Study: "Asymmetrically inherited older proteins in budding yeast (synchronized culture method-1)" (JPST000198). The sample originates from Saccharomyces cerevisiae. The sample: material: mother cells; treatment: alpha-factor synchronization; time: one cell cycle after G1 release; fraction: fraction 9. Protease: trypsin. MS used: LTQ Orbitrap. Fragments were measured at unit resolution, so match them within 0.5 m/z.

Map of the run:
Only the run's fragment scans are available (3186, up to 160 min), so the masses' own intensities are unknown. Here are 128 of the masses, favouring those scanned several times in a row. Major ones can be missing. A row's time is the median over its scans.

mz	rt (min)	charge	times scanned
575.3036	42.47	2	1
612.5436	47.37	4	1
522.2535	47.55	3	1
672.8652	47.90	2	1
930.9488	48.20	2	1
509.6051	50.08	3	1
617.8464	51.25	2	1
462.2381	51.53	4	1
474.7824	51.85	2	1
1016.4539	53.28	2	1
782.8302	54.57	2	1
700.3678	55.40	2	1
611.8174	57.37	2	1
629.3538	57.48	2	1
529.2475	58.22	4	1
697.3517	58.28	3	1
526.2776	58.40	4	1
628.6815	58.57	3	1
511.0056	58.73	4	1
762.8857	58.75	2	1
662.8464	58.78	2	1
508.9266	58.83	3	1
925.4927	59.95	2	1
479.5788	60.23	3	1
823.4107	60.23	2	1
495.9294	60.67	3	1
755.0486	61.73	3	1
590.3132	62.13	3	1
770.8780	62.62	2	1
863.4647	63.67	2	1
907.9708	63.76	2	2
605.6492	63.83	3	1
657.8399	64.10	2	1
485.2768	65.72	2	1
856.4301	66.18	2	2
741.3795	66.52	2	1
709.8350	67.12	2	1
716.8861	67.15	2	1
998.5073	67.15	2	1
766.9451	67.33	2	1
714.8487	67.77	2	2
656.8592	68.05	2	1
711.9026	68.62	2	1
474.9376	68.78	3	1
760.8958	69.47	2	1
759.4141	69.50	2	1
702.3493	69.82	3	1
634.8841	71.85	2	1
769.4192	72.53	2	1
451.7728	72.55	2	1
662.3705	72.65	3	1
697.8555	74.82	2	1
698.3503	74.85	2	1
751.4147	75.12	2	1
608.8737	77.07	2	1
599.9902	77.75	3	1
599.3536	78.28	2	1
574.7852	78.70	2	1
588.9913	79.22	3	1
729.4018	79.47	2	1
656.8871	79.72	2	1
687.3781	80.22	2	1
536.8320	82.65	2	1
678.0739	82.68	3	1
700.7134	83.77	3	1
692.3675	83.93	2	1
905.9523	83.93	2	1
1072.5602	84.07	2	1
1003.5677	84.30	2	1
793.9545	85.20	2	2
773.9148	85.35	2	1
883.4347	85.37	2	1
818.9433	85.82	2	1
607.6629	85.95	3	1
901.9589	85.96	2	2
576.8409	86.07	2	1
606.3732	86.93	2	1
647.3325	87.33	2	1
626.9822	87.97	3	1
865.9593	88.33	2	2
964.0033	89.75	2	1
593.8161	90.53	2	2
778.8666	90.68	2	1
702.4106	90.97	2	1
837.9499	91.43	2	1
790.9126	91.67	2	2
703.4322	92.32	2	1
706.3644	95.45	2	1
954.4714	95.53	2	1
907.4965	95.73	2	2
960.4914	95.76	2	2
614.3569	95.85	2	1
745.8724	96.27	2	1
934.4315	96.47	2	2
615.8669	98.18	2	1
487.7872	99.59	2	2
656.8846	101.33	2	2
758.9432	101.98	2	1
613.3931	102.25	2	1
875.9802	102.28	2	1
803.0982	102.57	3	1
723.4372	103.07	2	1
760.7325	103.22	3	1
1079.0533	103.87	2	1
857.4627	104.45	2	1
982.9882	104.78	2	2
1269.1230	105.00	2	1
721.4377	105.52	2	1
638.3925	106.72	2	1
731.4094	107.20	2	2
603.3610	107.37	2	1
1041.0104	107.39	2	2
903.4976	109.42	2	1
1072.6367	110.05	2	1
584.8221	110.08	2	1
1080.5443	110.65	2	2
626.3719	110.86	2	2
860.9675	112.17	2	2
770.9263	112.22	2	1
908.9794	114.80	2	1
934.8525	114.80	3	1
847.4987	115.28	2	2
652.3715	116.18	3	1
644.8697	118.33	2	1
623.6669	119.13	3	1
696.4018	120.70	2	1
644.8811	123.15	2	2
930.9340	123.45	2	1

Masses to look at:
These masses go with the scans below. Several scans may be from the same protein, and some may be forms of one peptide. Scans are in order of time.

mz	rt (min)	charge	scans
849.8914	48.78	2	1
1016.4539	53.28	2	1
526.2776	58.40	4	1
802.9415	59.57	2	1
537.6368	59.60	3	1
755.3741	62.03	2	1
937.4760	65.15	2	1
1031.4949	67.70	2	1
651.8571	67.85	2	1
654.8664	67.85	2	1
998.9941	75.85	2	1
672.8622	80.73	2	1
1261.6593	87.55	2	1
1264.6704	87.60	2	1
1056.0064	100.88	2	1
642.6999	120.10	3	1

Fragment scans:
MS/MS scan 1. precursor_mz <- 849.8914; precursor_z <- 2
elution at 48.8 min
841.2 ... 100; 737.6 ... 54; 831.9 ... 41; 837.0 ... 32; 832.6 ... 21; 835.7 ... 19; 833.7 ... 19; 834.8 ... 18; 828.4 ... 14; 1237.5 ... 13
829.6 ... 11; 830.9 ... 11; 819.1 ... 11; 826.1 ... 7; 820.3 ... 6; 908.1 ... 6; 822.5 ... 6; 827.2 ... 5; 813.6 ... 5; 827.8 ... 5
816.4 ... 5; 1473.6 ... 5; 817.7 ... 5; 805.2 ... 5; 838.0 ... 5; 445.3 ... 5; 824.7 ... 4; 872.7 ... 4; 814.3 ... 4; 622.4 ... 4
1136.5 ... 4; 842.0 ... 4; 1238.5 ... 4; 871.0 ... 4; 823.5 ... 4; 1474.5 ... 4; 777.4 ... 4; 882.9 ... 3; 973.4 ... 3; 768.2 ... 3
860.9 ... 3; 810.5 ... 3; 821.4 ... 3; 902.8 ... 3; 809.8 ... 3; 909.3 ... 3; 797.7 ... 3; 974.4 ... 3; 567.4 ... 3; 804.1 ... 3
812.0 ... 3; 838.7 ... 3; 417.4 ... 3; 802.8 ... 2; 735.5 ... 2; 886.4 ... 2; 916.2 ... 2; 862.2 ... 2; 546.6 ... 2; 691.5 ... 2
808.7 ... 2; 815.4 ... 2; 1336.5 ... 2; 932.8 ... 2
Likeliest peptide: QPHVTYYNEEQYK 99%
Annotation: 445.3 b4-NH3; 567.4 y4; 737.6 y11++; 841.2 prec-H2O++; 973.4 y7; 1136.5 y8; 1237.5 y9; 1238.5 y9 isotope; 1336.5 y10; 1473.6 y11; 1474.5 y11 isotope

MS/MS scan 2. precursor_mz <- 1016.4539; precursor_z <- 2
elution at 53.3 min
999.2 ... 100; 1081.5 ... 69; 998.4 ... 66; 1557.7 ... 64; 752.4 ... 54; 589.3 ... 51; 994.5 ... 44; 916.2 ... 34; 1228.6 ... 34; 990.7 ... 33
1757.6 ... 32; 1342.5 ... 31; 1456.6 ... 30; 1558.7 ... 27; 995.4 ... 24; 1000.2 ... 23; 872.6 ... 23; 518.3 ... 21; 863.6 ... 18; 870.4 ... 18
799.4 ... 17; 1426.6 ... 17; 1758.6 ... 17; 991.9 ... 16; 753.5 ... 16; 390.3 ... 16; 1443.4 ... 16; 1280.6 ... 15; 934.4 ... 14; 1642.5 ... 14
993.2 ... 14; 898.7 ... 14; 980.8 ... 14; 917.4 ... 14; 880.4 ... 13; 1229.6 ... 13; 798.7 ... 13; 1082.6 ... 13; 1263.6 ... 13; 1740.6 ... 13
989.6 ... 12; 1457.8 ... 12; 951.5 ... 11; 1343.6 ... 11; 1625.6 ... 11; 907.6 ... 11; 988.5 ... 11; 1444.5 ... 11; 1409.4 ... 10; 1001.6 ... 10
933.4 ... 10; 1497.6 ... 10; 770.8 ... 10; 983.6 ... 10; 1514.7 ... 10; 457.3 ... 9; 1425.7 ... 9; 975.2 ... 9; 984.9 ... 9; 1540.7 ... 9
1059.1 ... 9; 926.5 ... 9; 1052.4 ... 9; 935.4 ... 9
Likeliest peptide: SNSSVTNNFSNQYAQDQK 99%
Annotation: 390.3 y3; 457.3 b5-H2O; 518.3 y4; 589.3 y5; 752.4 y6; 753.5 y6 isotope; 872.6 y15++; 880.4 y7; 916.2 y16++; 933.4 b9-H2O; 934.4 b9-NH3; 935.4 b9-NH3 isotope; 951.5 b9; 994.5 y8; 995.4 y8 isotope; 1081.5 y9; 1082.6 y9 isotope; 1228.6 y10; 1229.6 y10 isotope; 1263.6 b12-NH3; 1280.6 b12; 1342.5 y11; 1343.6 y11 isotope; 1426.6 b13-NH3; 1456.6 y12; 1457.8 y12 isotope; 1497.6 b14-NH3; 1514.7 b14; 1557.7 y13; 1558.7 y13 isotope; 1625.6 b15-NH3; 1757.6 b16; 1758.6 b16 isotope

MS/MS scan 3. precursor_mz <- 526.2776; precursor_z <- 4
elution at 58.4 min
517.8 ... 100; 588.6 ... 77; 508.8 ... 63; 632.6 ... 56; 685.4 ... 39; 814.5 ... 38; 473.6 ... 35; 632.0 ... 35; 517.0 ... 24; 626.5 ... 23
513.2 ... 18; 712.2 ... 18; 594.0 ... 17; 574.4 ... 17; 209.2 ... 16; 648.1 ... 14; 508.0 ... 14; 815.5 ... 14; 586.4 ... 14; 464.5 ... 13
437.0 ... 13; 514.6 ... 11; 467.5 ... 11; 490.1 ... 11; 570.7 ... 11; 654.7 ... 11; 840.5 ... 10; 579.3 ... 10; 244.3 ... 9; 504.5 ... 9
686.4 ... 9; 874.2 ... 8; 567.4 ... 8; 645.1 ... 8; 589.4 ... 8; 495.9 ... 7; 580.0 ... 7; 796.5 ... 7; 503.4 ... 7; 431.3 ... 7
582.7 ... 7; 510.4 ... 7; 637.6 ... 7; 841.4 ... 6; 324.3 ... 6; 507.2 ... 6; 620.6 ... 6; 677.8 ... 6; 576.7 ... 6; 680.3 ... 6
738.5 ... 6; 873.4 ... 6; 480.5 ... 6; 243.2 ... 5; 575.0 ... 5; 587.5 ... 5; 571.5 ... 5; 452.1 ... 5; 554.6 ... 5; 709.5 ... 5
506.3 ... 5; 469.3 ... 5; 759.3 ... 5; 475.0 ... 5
Likeliest peptide: AHDVGSLDKDHIEVTQLPK 99%
Annotation: 209.2 b2; 244.3 y2; 324.3 b3; 437.0 y11+++; 464.5 y8++; 473.6 b13+++; 567.4 b6; 579.3 b11-H2O++; 586.4 y5; 587.5 y5 isotope; 588.6 b11++; 594.0 y16+++; 632.0 y17+++; 654.7 y11++; 680.3 b7; 685.4 y6; 686.4 y6 isotope; 709.5 b13++; 712.2 y12++; 796.5 y7-H2O; 814.5 y7; 815.5 y7 isotope; 840.5 y15++; 873.4 b16++

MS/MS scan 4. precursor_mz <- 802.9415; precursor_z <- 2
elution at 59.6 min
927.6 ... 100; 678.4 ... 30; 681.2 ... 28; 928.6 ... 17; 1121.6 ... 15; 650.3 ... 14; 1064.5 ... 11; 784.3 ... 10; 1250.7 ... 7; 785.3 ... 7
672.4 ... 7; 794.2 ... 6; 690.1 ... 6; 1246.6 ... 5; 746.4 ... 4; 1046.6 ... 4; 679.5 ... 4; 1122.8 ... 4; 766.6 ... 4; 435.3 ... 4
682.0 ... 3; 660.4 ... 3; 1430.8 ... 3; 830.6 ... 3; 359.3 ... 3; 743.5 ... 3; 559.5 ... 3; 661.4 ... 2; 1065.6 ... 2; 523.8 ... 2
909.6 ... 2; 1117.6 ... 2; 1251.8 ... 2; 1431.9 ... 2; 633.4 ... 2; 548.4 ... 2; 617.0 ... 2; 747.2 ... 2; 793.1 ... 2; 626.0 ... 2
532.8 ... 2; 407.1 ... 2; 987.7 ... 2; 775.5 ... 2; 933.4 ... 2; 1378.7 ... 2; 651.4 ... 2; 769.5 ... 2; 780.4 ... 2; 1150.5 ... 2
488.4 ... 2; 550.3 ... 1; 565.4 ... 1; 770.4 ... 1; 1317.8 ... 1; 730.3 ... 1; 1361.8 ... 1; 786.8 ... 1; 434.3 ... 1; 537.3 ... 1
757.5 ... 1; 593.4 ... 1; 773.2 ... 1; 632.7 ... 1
Likeliest peptide: IIQEGHPSALAEAIR 99%
Annotation: 359.3 y3; 650.3 a6; 660.4 b6-H2O; 672.4 y6; 678.4 b6; 679.5 b6 isotope; 681.2 y13-H2O++ or y13-NH3++; 690.1 y13++; 743.5 y7; 746.4 y14++; 794.2 prec-H2O++; 830.6 y8; 909.6 y9-H2O; 927.6 y9; 928.6 y9 isotope; 1064.5 y10; 1065.6 y10 isotope; 1117.6 b11; 1121.6 y11; 1122.8 y11 isotope; 1246.6 b12; 1250.7 y12; 1251.8 y12 isotope; 1430.8 b14; 1431.9 b14 isotope

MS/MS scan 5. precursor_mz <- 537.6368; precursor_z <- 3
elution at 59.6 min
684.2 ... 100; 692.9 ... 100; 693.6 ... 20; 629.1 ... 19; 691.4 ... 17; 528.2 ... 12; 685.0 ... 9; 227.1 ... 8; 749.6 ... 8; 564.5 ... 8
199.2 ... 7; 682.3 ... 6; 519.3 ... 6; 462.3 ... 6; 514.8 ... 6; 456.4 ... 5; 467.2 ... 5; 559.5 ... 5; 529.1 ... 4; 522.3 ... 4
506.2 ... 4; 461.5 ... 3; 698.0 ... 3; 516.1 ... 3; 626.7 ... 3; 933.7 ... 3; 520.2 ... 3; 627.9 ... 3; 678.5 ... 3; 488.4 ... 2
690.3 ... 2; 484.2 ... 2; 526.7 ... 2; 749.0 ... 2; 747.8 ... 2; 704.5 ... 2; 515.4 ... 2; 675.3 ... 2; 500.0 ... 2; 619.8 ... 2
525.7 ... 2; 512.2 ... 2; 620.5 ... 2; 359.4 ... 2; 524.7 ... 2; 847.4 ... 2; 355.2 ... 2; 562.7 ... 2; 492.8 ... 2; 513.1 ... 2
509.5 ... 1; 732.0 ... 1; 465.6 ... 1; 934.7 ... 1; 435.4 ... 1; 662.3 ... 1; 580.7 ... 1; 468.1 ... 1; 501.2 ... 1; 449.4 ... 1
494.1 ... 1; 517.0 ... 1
Likeliest peptide: IIQEGHPSALAEAIR[+6.0201] 98%
Annotation: 199.2 a2; 227.1 b2; 484.2 b4; 559.5 b11++; 564.5 y11++; 629.1 y12++; 684.2 y13-H2O++; 692.9 y13++

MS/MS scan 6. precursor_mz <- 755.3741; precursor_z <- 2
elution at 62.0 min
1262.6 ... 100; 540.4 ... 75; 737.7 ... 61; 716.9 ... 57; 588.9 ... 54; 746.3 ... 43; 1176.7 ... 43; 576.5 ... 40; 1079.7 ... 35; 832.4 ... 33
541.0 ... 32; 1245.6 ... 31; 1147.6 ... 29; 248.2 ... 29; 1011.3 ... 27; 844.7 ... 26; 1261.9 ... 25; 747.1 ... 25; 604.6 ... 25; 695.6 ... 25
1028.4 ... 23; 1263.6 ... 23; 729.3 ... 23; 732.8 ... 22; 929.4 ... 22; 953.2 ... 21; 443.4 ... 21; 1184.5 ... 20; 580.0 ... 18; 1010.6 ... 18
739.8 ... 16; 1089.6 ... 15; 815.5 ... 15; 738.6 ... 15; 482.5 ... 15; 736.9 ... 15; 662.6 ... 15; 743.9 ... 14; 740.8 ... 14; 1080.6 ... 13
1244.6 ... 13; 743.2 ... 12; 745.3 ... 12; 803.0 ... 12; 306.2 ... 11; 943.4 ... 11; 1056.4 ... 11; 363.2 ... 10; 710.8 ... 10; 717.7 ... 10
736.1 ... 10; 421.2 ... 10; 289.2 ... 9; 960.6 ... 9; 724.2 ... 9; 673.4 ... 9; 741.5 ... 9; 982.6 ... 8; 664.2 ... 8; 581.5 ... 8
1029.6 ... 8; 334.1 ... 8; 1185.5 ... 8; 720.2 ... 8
Likeliest peptide: WFSEQHNVLDTK[+6.0201] 99%
Annotation: 306.2 a2; 334.1 b2; 421.2 b3; 482.5 y4; 581.5 y5; 588.9 y10++; 662.6 y11++; 695.6 y6; 746.3 prec-H2O++; 815.5 b6; 832.4 y7; 929.4 b7; 960.6 y8; 1010.6 b8-H2O; 1028.4 b8; 1029.6 b8 isotope; 1089.6 y9; 1176.7 y10

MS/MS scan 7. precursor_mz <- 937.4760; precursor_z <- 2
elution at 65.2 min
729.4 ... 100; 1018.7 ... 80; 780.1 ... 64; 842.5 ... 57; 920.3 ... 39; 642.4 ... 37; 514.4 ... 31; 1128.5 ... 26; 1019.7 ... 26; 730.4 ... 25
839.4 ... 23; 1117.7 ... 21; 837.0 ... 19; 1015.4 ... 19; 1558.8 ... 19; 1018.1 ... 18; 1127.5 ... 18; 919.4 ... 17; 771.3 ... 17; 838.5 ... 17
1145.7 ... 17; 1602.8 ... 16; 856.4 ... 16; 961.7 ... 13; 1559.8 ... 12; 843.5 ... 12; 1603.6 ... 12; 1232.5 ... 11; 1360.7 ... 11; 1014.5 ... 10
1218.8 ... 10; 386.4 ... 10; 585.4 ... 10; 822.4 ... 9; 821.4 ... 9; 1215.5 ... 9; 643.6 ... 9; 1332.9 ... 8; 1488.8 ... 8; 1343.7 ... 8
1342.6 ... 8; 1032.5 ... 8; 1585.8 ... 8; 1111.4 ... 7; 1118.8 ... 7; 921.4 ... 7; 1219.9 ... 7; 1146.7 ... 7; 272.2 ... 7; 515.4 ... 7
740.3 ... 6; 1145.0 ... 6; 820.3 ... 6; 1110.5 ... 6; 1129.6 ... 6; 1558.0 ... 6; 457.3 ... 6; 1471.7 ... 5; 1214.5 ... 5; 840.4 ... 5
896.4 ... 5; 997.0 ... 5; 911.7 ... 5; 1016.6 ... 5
Likeliest peptide: none found

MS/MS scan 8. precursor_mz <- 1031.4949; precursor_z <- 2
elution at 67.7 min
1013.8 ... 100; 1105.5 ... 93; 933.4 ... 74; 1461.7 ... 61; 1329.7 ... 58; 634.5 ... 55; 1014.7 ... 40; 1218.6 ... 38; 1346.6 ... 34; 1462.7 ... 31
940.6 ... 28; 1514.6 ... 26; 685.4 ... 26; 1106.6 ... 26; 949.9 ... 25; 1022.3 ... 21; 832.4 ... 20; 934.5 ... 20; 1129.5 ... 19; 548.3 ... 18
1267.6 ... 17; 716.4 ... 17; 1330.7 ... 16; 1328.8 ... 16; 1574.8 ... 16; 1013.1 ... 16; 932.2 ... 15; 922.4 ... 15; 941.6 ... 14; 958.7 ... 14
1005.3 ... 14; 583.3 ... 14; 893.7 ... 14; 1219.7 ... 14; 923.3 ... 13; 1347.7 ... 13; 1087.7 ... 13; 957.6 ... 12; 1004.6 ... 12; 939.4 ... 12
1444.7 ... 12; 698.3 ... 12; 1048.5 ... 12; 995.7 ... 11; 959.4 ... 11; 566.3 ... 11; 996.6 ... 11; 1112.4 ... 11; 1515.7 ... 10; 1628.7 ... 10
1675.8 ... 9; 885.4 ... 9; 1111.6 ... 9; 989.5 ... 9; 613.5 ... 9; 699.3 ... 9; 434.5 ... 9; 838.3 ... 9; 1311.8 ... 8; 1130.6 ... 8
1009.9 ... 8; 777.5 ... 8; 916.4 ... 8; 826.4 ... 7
Likeliest peptide: GSNQTIDQLGDTFHNTSVK 99%
Annotation: 548.3 y5; 583.3 b6-H2O; 685.4 y6; 698.3 b7-H2O; 716.4 b7; 826.4 b8-H2O; 832.4 y7; 838.3 y15++; 916.4 y8-NH3; 933.4 y8; 934.5 y8 isotope; 939.4 b9-H2O; 959.4 y17++; 1048.5 y9; 1105.5 y10; 1106.6 y10 isotope; 1112.4 b11-NH3; 1129.5 b11; 1130.6 b11 isotope; 1218.6 y11; 1219.7 y11 isotope; 1346.6 y12; 1347.7 y12 isotope; 1461.7 y13; 1462.7 y13 isotope; 1514.6 b14; 1515.7 b14 isotope; 1574.8 y14; 1628.7 b15; 1675.8 y15

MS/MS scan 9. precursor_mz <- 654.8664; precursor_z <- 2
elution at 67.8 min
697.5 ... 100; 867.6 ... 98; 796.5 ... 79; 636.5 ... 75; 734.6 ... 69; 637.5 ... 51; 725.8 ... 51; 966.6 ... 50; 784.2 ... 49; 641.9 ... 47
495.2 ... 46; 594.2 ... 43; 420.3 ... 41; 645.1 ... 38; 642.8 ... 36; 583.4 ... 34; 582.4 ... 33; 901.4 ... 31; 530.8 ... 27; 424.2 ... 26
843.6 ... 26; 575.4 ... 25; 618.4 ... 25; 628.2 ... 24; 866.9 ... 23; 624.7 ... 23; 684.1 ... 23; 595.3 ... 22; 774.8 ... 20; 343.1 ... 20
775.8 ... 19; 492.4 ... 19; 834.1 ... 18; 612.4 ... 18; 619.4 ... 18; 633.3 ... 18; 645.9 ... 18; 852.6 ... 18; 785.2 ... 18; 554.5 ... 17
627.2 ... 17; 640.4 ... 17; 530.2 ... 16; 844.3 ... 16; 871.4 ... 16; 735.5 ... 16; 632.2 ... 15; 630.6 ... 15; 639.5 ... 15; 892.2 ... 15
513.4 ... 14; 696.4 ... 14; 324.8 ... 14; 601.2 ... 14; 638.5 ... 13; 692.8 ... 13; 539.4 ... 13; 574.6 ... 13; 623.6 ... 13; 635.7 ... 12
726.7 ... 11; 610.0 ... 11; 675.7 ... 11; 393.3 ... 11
Likeliest peptide: ENVVAVNYPGLK[+6.0201] 99%
Annotation: 343.1 b3; 420.3 y4; 424.2 b4-H2O; 495.2 b5-H2O; 513.4 b5; 583.4 y5; 612.4 b6; 697.5 y6; 796.5 y7; 867.6 y8; 871.4 b8-H2O; 966.6 y9

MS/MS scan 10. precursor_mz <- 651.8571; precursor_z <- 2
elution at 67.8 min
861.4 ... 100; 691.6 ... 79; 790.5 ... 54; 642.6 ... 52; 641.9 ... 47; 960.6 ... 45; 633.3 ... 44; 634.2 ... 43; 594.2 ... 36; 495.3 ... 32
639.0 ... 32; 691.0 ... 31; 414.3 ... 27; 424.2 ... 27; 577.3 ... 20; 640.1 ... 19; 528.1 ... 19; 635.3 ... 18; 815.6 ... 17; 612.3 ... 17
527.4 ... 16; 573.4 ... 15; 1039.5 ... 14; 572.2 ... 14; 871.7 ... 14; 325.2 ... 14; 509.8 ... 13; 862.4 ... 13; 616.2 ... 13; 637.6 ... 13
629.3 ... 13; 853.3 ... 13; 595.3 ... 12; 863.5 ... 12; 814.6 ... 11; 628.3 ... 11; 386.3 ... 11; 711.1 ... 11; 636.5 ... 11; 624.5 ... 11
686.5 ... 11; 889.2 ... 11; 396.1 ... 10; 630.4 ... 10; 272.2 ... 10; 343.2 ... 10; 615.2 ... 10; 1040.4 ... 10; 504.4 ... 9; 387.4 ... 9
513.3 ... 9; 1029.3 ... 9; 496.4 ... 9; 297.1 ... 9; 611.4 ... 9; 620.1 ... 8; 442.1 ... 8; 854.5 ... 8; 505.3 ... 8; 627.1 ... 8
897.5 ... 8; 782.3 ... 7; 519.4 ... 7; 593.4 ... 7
Compared with scan 9, this peptide measures about 6.02 Da lighter. Shared peaks include scan 9's b3, b5 and b6. Shifted by that mass: that scan's y4 to 414.3, y5 to 577.3, y6 to 691.6, y7 to 790.5, y8 to 861.4.
Likeliest peptide: ENVVAVNYPGLK 99%
Annotation: 325.2 b3-H2O; 343.2 b3; 414.3 y4; 424.2 b4-H2O; 442.1 b4; 495.3 b5-H2O; 513.3 b5; 577.3 y5; 612.3 b6; 642.6 prec-H2O++; 691.6 y6; 790.5 y7; 861.4 y8; 862.4 y8 isotope; 960.6 y9

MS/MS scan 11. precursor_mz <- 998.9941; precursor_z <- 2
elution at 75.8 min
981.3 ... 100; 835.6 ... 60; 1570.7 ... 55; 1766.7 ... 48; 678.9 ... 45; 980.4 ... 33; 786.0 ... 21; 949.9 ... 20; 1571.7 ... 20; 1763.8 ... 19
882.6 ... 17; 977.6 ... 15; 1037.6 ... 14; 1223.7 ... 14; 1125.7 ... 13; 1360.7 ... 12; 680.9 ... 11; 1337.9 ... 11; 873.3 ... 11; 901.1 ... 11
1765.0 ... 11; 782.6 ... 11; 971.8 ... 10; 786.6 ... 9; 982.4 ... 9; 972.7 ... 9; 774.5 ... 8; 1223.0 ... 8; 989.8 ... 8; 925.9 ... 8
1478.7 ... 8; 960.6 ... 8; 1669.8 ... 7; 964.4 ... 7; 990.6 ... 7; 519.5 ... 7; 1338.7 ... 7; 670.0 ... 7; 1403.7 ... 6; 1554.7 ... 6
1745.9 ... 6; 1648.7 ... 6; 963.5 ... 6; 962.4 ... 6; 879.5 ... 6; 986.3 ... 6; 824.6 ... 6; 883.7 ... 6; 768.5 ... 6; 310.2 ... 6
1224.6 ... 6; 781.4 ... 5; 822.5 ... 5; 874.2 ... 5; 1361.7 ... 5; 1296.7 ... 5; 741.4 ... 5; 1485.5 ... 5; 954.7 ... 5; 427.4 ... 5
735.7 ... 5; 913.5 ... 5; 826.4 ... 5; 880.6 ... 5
Likeliest peptide: VPMVPIHWTNSSEGIDSK 99%
Annotation: 310.2 b3-H2O; 427.4 b4; 680.9 y12++; 774.5 b7; 786.0 y14++; 822.5 y8; 835.6 y15++; 882.6 b16++; 901.1 y16++; 949.9 y17++; 960.6 b8; 1037.6 y10; 1223.7 y11; 1224.6 y11 isotope; 1360.7 y12; 1361.7 y12 isotope; 1478.7 b13; 1570.7 y14; 1571.7 y14 isotope; 1648.7 b15; 1669.8 y15; 1745.9 b16-H2O; 1763.8 b16

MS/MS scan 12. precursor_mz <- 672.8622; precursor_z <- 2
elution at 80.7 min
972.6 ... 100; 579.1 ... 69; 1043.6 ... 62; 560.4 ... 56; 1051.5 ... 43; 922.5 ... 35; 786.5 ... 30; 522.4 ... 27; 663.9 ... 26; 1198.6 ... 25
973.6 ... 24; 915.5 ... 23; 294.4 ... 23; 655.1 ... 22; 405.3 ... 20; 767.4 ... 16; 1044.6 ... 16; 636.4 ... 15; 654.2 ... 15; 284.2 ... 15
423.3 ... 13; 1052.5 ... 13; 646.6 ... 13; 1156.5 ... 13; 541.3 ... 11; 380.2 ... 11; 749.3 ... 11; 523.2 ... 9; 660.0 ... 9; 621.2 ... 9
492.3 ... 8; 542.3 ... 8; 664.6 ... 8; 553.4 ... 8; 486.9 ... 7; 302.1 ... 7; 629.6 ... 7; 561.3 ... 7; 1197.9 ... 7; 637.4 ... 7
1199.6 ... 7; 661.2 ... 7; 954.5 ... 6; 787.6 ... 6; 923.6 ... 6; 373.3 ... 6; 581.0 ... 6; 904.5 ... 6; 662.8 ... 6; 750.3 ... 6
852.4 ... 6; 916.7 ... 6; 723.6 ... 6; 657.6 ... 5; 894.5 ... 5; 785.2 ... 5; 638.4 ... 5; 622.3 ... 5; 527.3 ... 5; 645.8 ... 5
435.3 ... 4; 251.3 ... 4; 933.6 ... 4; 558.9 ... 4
Likeliest peptide: STIAGELIHEFK 99%
Annotation: 284.2 b3-H2O; 294.4 y2; 302.1 b3; 373.3 b4; 405.3 y3-H2O; 423.3 y3; 486.9 y8++; 522.4 y9++; 541.3 b6-H2O; 560.4 y4; 561.3 y4 isotope; 579.1 y10++; 629.6 y11++; 663.9 prec-H2O++; 767.4 b8-H2O; 786.5 y6; 787.6 y6 isotope; 894.5 a9; 904.5 b9-H2O; 915.5 y7; 916.7 y7 isotope; 922.5 b9; 923.6 b9 isotope; 954.5 y8-H2O; 972.6 y8; 973.6 y8 isotope; 1043.6 y9; 1044.6 y9 isotope; 1051.5 b10; 1052.5 b10 isotope; 1198.6 b11; 1199.6 b11 isotope

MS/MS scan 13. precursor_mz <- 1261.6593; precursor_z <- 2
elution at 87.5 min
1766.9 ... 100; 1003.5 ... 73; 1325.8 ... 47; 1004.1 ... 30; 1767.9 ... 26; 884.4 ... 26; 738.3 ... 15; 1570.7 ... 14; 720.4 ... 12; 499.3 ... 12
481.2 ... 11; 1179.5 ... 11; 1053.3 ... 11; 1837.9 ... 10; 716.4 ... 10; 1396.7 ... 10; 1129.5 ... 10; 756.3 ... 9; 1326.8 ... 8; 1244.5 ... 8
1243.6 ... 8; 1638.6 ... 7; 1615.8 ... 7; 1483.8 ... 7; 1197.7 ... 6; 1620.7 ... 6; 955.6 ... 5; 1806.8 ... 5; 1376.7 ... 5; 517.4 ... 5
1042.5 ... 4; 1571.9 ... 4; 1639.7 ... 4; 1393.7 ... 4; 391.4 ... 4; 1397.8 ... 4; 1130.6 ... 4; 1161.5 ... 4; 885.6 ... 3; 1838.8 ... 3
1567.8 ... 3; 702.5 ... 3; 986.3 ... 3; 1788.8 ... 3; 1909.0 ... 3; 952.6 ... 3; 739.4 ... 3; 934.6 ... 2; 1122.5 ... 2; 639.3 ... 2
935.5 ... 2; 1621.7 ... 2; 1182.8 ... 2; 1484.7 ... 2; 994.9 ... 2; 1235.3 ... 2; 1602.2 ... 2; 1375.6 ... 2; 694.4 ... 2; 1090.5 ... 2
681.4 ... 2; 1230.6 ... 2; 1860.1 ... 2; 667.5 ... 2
Likeliest peptide: TGGTTVPAAPVSSAPVSSAPAPLDPFK 99%
Annotation: 391.4 y3; 499.3 b6-H2O; 517.4 b6; 667.5 b8-H2O; 716.4 y6; 738.3 b9-H2O; 739.4 b9-H2O isotope; 756.3 b9; 884.4 y8; 934.6 b11-H2O; 952.6 b11; 955.6 y9; 1003.5 y21++; 1042.5 y10; 1053.3 y22++; 1129.5 y11; 1130.6 y11 isotope; 1179.5 b14-H2O; 1182.8 y25++; 1197.7 b14; 1325.8 y13; 1326.8 y13 isotope; 1375.6 b16-H2O; 1393.7 b16; 1396.7 y14; 1397.8 y14 isotope; 1483.8 y15; 1484.7 y15 isotope; 1567.8 b18; 1570.7 y16; 1571.9 y16 isotope; 1620.7 b19-H2O; 1621.7 b19-H2O isotope; 1638.6 b19; 1639.7 b19 isotope; 1766.9 y18; 1767.9 y18 isotope; 1788.8 b21-H2O; 1806.8 b21; 1837.9 y19; 1838.8 y19 isotope; 1909.0 y20

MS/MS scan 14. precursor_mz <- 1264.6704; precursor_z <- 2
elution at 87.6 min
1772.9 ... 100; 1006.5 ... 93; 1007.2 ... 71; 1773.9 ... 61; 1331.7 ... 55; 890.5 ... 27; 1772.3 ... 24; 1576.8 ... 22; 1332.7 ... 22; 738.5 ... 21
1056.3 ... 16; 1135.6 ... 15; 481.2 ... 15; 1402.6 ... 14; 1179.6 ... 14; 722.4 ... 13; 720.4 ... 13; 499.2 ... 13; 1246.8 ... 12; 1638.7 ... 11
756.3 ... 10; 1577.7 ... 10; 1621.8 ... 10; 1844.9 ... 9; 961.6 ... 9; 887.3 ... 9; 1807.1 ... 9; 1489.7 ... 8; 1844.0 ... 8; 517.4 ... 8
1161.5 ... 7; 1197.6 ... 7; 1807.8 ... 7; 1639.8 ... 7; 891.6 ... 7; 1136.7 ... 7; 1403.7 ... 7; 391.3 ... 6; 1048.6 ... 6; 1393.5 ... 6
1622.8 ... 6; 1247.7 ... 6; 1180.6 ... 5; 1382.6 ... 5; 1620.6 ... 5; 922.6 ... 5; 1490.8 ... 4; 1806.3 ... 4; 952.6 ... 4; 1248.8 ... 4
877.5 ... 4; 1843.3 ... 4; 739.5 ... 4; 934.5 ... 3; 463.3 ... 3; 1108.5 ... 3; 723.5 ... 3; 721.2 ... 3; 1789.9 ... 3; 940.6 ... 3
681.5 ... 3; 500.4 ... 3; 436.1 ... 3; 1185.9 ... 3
Relative to scan 13, this peptide measures about 6.02 Da heavier. The peaks in common include that scan's b6, b9, b11, b14 and b19. Moved by the same mass: scan 13's y6 to 722.4, y8 to 890.5, y9 to 961.6, y10 to 1048.6, y11 to 1135.6.
Likeliest peptide: TGGTTVPAAPVSSAPVSSAPAPLDPFK[+6.0201] 99%
Annotation: 499.2 b6-H2O; 500.4 b6-H2O isotope; 517.4 b6; 722.4 y6; 723.5 y6 isotope; 738.5 b9-H2O; 739.5 b9-H2O isotope; 756.3 b9; 887.3 y18++; 890.5 y8; 891.6 y8 isotope; 922.6 y19++; 934.5 b11-H2O; 952.6 b11; 961.6 y9; 1006.5 y21++; 1048.6 y10; 1056.3 y22++; 1108.5 b13-H2O; 1135.6 y11; 1136.7 y11 isotope; 1179.6 b14-H2O; 1180.6 b14-H2O isotope; 1197.6 b14; 1331.7 y13; 1332.7 y13 isotope; 1402.6 y14; 1403.7 y14 isotope; 1489.7 y15; 1490.8 y15 isotope; 1576.8 y16; 1577.7 y16 isotope; 1621.8 b19-NH3; 1622.8 b19-NH3 isotope; 1638.7 b19; 1639.8 b19 isotope; 1772.9 y18; 1773.9 y18 isotope; 1844.0 y19; 1844.9 y19 isotope

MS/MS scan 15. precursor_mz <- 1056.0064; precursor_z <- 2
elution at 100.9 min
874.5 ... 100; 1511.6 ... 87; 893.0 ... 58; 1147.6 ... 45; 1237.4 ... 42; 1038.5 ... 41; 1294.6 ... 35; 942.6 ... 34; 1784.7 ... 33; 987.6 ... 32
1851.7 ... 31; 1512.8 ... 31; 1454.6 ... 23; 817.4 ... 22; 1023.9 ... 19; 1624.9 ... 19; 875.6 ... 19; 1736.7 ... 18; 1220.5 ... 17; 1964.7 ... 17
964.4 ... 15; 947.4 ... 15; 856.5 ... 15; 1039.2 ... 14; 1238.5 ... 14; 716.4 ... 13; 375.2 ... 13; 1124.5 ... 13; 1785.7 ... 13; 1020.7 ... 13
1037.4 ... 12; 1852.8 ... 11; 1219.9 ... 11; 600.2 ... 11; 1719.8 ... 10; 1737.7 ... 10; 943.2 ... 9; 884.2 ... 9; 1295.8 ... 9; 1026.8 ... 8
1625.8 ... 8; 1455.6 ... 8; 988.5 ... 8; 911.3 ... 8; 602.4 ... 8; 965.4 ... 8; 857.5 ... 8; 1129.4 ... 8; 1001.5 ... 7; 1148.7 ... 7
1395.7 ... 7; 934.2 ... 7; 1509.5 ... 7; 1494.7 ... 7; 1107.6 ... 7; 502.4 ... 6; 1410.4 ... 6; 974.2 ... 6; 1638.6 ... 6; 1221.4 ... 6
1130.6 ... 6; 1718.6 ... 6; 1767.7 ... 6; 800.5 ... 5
Likeliest peptide: NLVC[+57.0215]IGC[+57.0215]FC[+57.0215]IGTNQVDLK 99%
Annotation: 375.2 y3; 600.2 b5; 602.4 y5; 716.4 y6; 817.4 y7 or b7; 856.5 y8-H2O; 874.5 y8; 875.6 y8 isotope; 893.0 y15++; 942.6 y16++; 947.4 b8-NH3; 964.4 b8; 965.4 b8 isotope; 987.6 y9; 988.5 y9 isotope; 1107.6 b9-NH3; 1124.5 b9; 1129.4 y10-H2O; 1147.6 y10; 1148.7 y10 isotope; 1220.5 b10-NH3; 1221.4 b10-NH3 isotope; 1237.4 b10; 1238.5 b10 isotope; 1294.6 y11; 1295.8 y11 isotope; 1395.7 b12; 1454.6 y12; 1455.6 y12 isotope; 1494.7 y13-NH3; 1509.5 b13; 1511.6 y13; 1512.8 y13 isotope; 1624.9 y14; 1625.8 y14 isotope; 1718.6 b15-H2O; 1719.8 b15-NH3; 1736.7 b15; 1737.7 b15 isotope; 1767.7 y15-NH3; 1784.7 y15; 1785.7 y15 isotope; 1851.7 b16; 1852.8 b16 isotope; 1964.7 b17

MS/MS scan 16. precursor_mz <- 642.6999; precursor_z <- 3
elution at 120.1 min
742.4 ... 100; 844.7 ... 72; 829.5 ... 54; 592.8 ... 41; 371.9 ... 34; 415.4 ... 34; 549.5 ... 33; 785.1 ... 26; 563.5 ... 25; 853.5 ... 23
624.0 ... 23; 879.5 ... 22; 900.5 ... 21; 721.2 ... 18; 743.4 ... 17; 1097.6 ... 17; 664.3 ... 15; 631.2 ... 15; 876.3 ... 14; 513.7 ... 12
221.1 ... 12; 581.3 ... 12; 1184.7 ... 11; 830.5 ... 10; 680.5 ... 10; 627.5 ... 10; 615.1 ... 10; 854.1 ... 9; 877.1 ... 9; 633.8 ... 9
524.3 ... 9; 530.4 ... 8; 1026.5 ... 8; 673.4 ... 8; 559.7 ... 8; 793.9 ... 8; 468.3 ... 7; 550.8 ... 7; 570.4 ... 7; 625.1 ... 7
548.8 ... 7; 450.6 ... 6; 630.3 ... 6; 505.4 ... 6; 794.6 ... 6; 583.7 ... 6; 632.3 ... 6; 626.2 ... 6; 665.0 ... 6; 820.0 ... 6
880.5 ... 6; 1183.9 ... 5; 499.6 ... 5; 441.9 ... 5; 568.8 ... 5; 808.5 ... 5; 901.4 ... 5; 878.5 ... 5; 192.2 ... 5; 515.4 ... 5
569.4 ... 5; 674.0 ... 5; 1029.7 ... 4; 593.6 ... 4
Likeliest peptide: none found

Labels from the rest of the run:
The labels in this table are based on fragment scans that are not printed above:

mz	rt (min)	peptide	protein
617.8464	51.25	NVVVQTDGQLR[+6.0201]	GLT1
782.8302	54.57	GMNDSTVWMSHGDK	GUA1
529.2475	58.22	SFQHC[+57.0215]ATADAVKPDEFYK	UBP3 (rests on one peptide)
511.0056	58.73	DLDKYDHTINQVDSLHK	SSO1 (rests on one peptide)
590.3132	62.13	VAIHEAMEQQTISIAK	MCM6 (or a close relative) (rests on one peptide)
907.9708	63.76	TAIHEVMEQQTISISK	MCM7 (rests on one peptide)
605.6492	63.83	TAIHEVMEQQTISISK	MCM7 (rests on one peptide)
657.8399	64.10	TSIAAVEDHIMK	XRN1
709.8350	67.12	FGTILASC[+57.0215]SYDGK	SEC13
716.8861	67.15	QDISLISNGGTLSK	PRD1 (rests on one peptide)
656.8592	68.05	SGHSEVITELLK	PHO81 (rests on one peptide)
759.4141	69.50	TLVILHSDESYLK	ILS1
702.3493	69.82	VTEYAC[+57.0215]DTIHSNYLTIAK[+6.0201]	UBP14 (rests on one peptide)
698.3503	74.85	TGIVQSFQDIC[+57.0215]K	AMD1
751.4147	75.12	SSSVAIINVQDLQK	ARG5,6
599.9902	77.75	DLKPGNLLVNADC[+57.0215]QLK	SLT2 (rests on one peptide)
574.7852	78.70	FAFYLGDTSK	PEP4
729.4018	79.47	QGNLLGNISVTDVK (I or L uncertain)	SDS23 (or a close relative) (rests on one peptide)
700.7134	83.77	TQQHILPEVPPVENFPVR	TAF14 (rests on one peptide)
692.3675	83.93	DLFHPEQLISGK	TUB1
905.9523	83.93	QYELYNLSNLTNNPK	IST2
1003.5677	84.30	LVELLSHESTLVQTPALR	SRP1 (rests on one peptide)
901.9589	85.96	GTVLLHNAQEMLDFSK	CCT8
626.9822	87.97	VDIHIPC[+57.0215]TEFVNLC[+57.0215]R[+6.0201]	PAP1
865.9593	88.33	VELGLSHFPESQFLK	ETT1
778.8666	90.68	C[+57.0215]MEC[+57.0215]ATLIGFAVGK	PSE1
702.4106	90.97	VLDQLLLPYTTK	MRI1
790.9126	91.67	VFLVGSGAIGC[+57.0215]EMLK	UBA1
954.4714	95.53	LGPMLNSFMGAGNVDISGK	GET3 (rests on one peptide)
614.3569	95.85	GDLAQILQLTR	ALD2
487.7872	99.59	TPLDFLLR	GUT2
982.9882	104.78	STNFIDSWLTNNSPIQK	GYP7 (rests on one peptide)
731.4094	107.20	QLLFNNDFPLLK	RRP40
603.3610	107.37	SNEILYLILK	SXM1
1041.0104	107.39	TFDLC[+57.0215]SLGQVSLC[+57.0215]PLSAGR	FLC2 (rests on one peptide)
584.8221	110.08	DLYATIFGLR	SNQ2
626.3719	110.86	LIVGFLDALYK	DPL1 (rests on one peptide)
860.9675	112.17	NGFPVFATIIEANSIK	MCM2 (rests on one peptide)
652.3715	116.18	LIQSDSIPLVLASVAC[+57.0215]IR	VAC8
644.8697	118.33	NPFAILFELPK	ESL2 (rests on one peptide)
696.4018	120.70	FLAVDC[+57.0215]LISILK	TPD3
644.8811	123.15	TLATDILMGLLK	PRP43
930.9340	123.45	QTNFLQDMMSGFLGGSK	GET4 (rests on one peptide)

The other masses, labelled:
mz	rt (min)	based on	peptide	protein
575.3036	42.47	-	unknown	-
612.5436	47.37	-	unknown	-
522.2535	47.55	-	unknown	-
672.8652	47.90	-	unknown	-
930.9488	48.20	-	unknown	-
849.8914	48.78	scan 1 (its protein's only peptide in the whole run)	QPHVTYYNEEQYK	TPK1 (rests on one peptide)
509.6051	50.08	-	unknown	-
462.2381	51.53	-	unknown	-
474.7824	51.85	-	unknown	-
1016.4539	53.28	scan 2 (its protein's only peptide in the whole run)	SNSSVTNNFSNQYAQDQK	MPT5 (rests on one peptide)
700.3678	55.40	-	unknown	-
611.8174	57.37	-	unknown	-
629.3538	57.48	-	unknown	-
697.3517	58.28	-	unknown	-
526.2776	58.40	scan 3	AHDVGSLDKDHIEVTQLPK	DSL1
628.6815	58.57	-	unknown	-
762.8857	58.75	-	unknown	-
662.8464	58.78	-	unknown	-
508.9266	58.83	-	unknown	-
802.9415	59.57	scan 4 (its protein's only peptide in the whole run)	IIQEGHPSALAEAIR	SLA2 (rests on one peptide)
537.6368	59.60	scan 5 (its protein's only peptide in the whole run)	IIQEGHPSALAEAIR[+6.0201]	SLA2 (rests on one peptide)
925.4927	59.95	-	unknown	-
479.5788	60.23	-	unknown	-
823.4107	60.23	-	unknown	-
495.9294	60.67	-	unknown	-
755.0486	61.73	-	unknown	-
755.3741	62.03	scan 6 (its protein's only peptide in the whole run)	WFSEQHNVLDTK[+6.0201]	SPC2 (rests on one peptide)
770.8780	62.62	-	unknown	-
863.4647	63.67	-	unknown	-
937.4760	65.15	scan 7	unknown	-
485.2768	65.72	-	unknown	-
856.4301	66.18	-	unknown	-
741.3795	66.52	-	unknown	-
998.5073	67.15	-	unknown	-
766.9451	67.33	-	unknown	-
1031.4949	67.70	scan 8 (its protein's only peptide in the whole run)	GSNQTIDQLGDTFHNTSVK	BET1 (rests on one peptide)
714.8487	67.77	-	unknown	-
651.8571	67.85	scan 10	ENVVAVNYPGLK	CYS3
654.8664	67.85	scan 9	ENVVAVNYPGLK[+6.0201]	CYS3
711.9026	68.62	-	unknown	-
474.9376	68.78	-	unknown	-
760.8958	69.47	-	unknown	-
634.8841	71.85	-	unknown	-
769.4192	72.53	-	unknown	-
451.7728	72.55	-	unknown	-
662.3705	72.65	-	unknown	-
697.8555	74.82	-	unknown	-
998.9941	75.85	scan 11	VPMVPIHWTNSSEGIDSK	RIB1
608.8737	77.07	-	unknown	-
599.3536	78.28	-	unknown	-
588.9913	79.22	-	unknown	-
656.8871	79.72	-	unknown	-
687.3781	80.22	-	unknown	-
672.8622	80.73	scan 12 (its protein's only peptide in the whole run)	STIAGELIHEFK	YDR248C (rests on one peptide)
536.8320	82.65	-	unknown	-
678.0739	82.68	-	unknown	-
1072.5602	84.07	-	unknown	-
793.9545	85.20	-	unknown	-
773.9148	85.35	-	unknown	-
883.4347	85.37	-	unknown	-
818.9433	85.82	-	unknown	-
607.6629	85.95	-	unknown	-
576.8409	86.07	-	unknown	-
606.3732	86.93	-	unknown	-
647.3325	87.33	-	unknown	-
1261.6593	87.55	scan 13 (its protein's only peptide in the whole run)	TGGTTVPAAPVSSAPVSSAPAPLDPFK	SLA1 (rests on one peptide)
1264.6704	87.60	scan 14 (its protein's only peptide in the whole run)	TGGTTVPAAPVSSAPVSSAPAPLDPFK[+6.0201]	SLA1 (rests on one peptide)
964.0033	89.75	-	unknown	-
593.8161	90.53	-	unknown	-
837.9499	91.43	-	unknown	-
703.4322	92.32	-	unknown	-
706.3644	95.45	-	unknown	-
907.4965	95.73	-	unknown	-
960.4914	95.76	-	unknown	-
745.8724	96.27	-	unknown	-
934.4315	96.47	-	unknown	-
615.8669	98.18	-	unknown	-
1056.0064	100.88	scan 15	NLVC[+57.0215]IGC[+57.0215]FC[+57.0215]IGTNQVDLK	SER33
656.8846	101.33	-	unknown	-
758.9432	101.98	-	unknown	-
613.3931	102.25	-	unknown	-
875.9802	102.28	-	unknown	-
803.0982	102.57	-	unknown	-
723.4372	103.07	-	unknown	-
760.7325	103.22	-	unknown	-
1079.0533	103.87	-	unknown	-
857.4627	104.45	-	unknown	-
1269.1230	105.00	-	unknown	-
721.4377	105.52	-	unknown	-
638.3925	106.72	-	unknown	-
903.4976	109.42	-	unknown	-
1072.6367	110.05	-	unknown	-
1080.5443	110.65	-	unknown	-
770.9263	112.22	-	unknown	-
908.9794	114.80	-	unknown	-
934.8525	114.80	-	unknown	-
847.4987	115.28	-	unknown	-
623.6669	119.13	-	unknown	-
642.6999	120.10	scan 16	unknown	-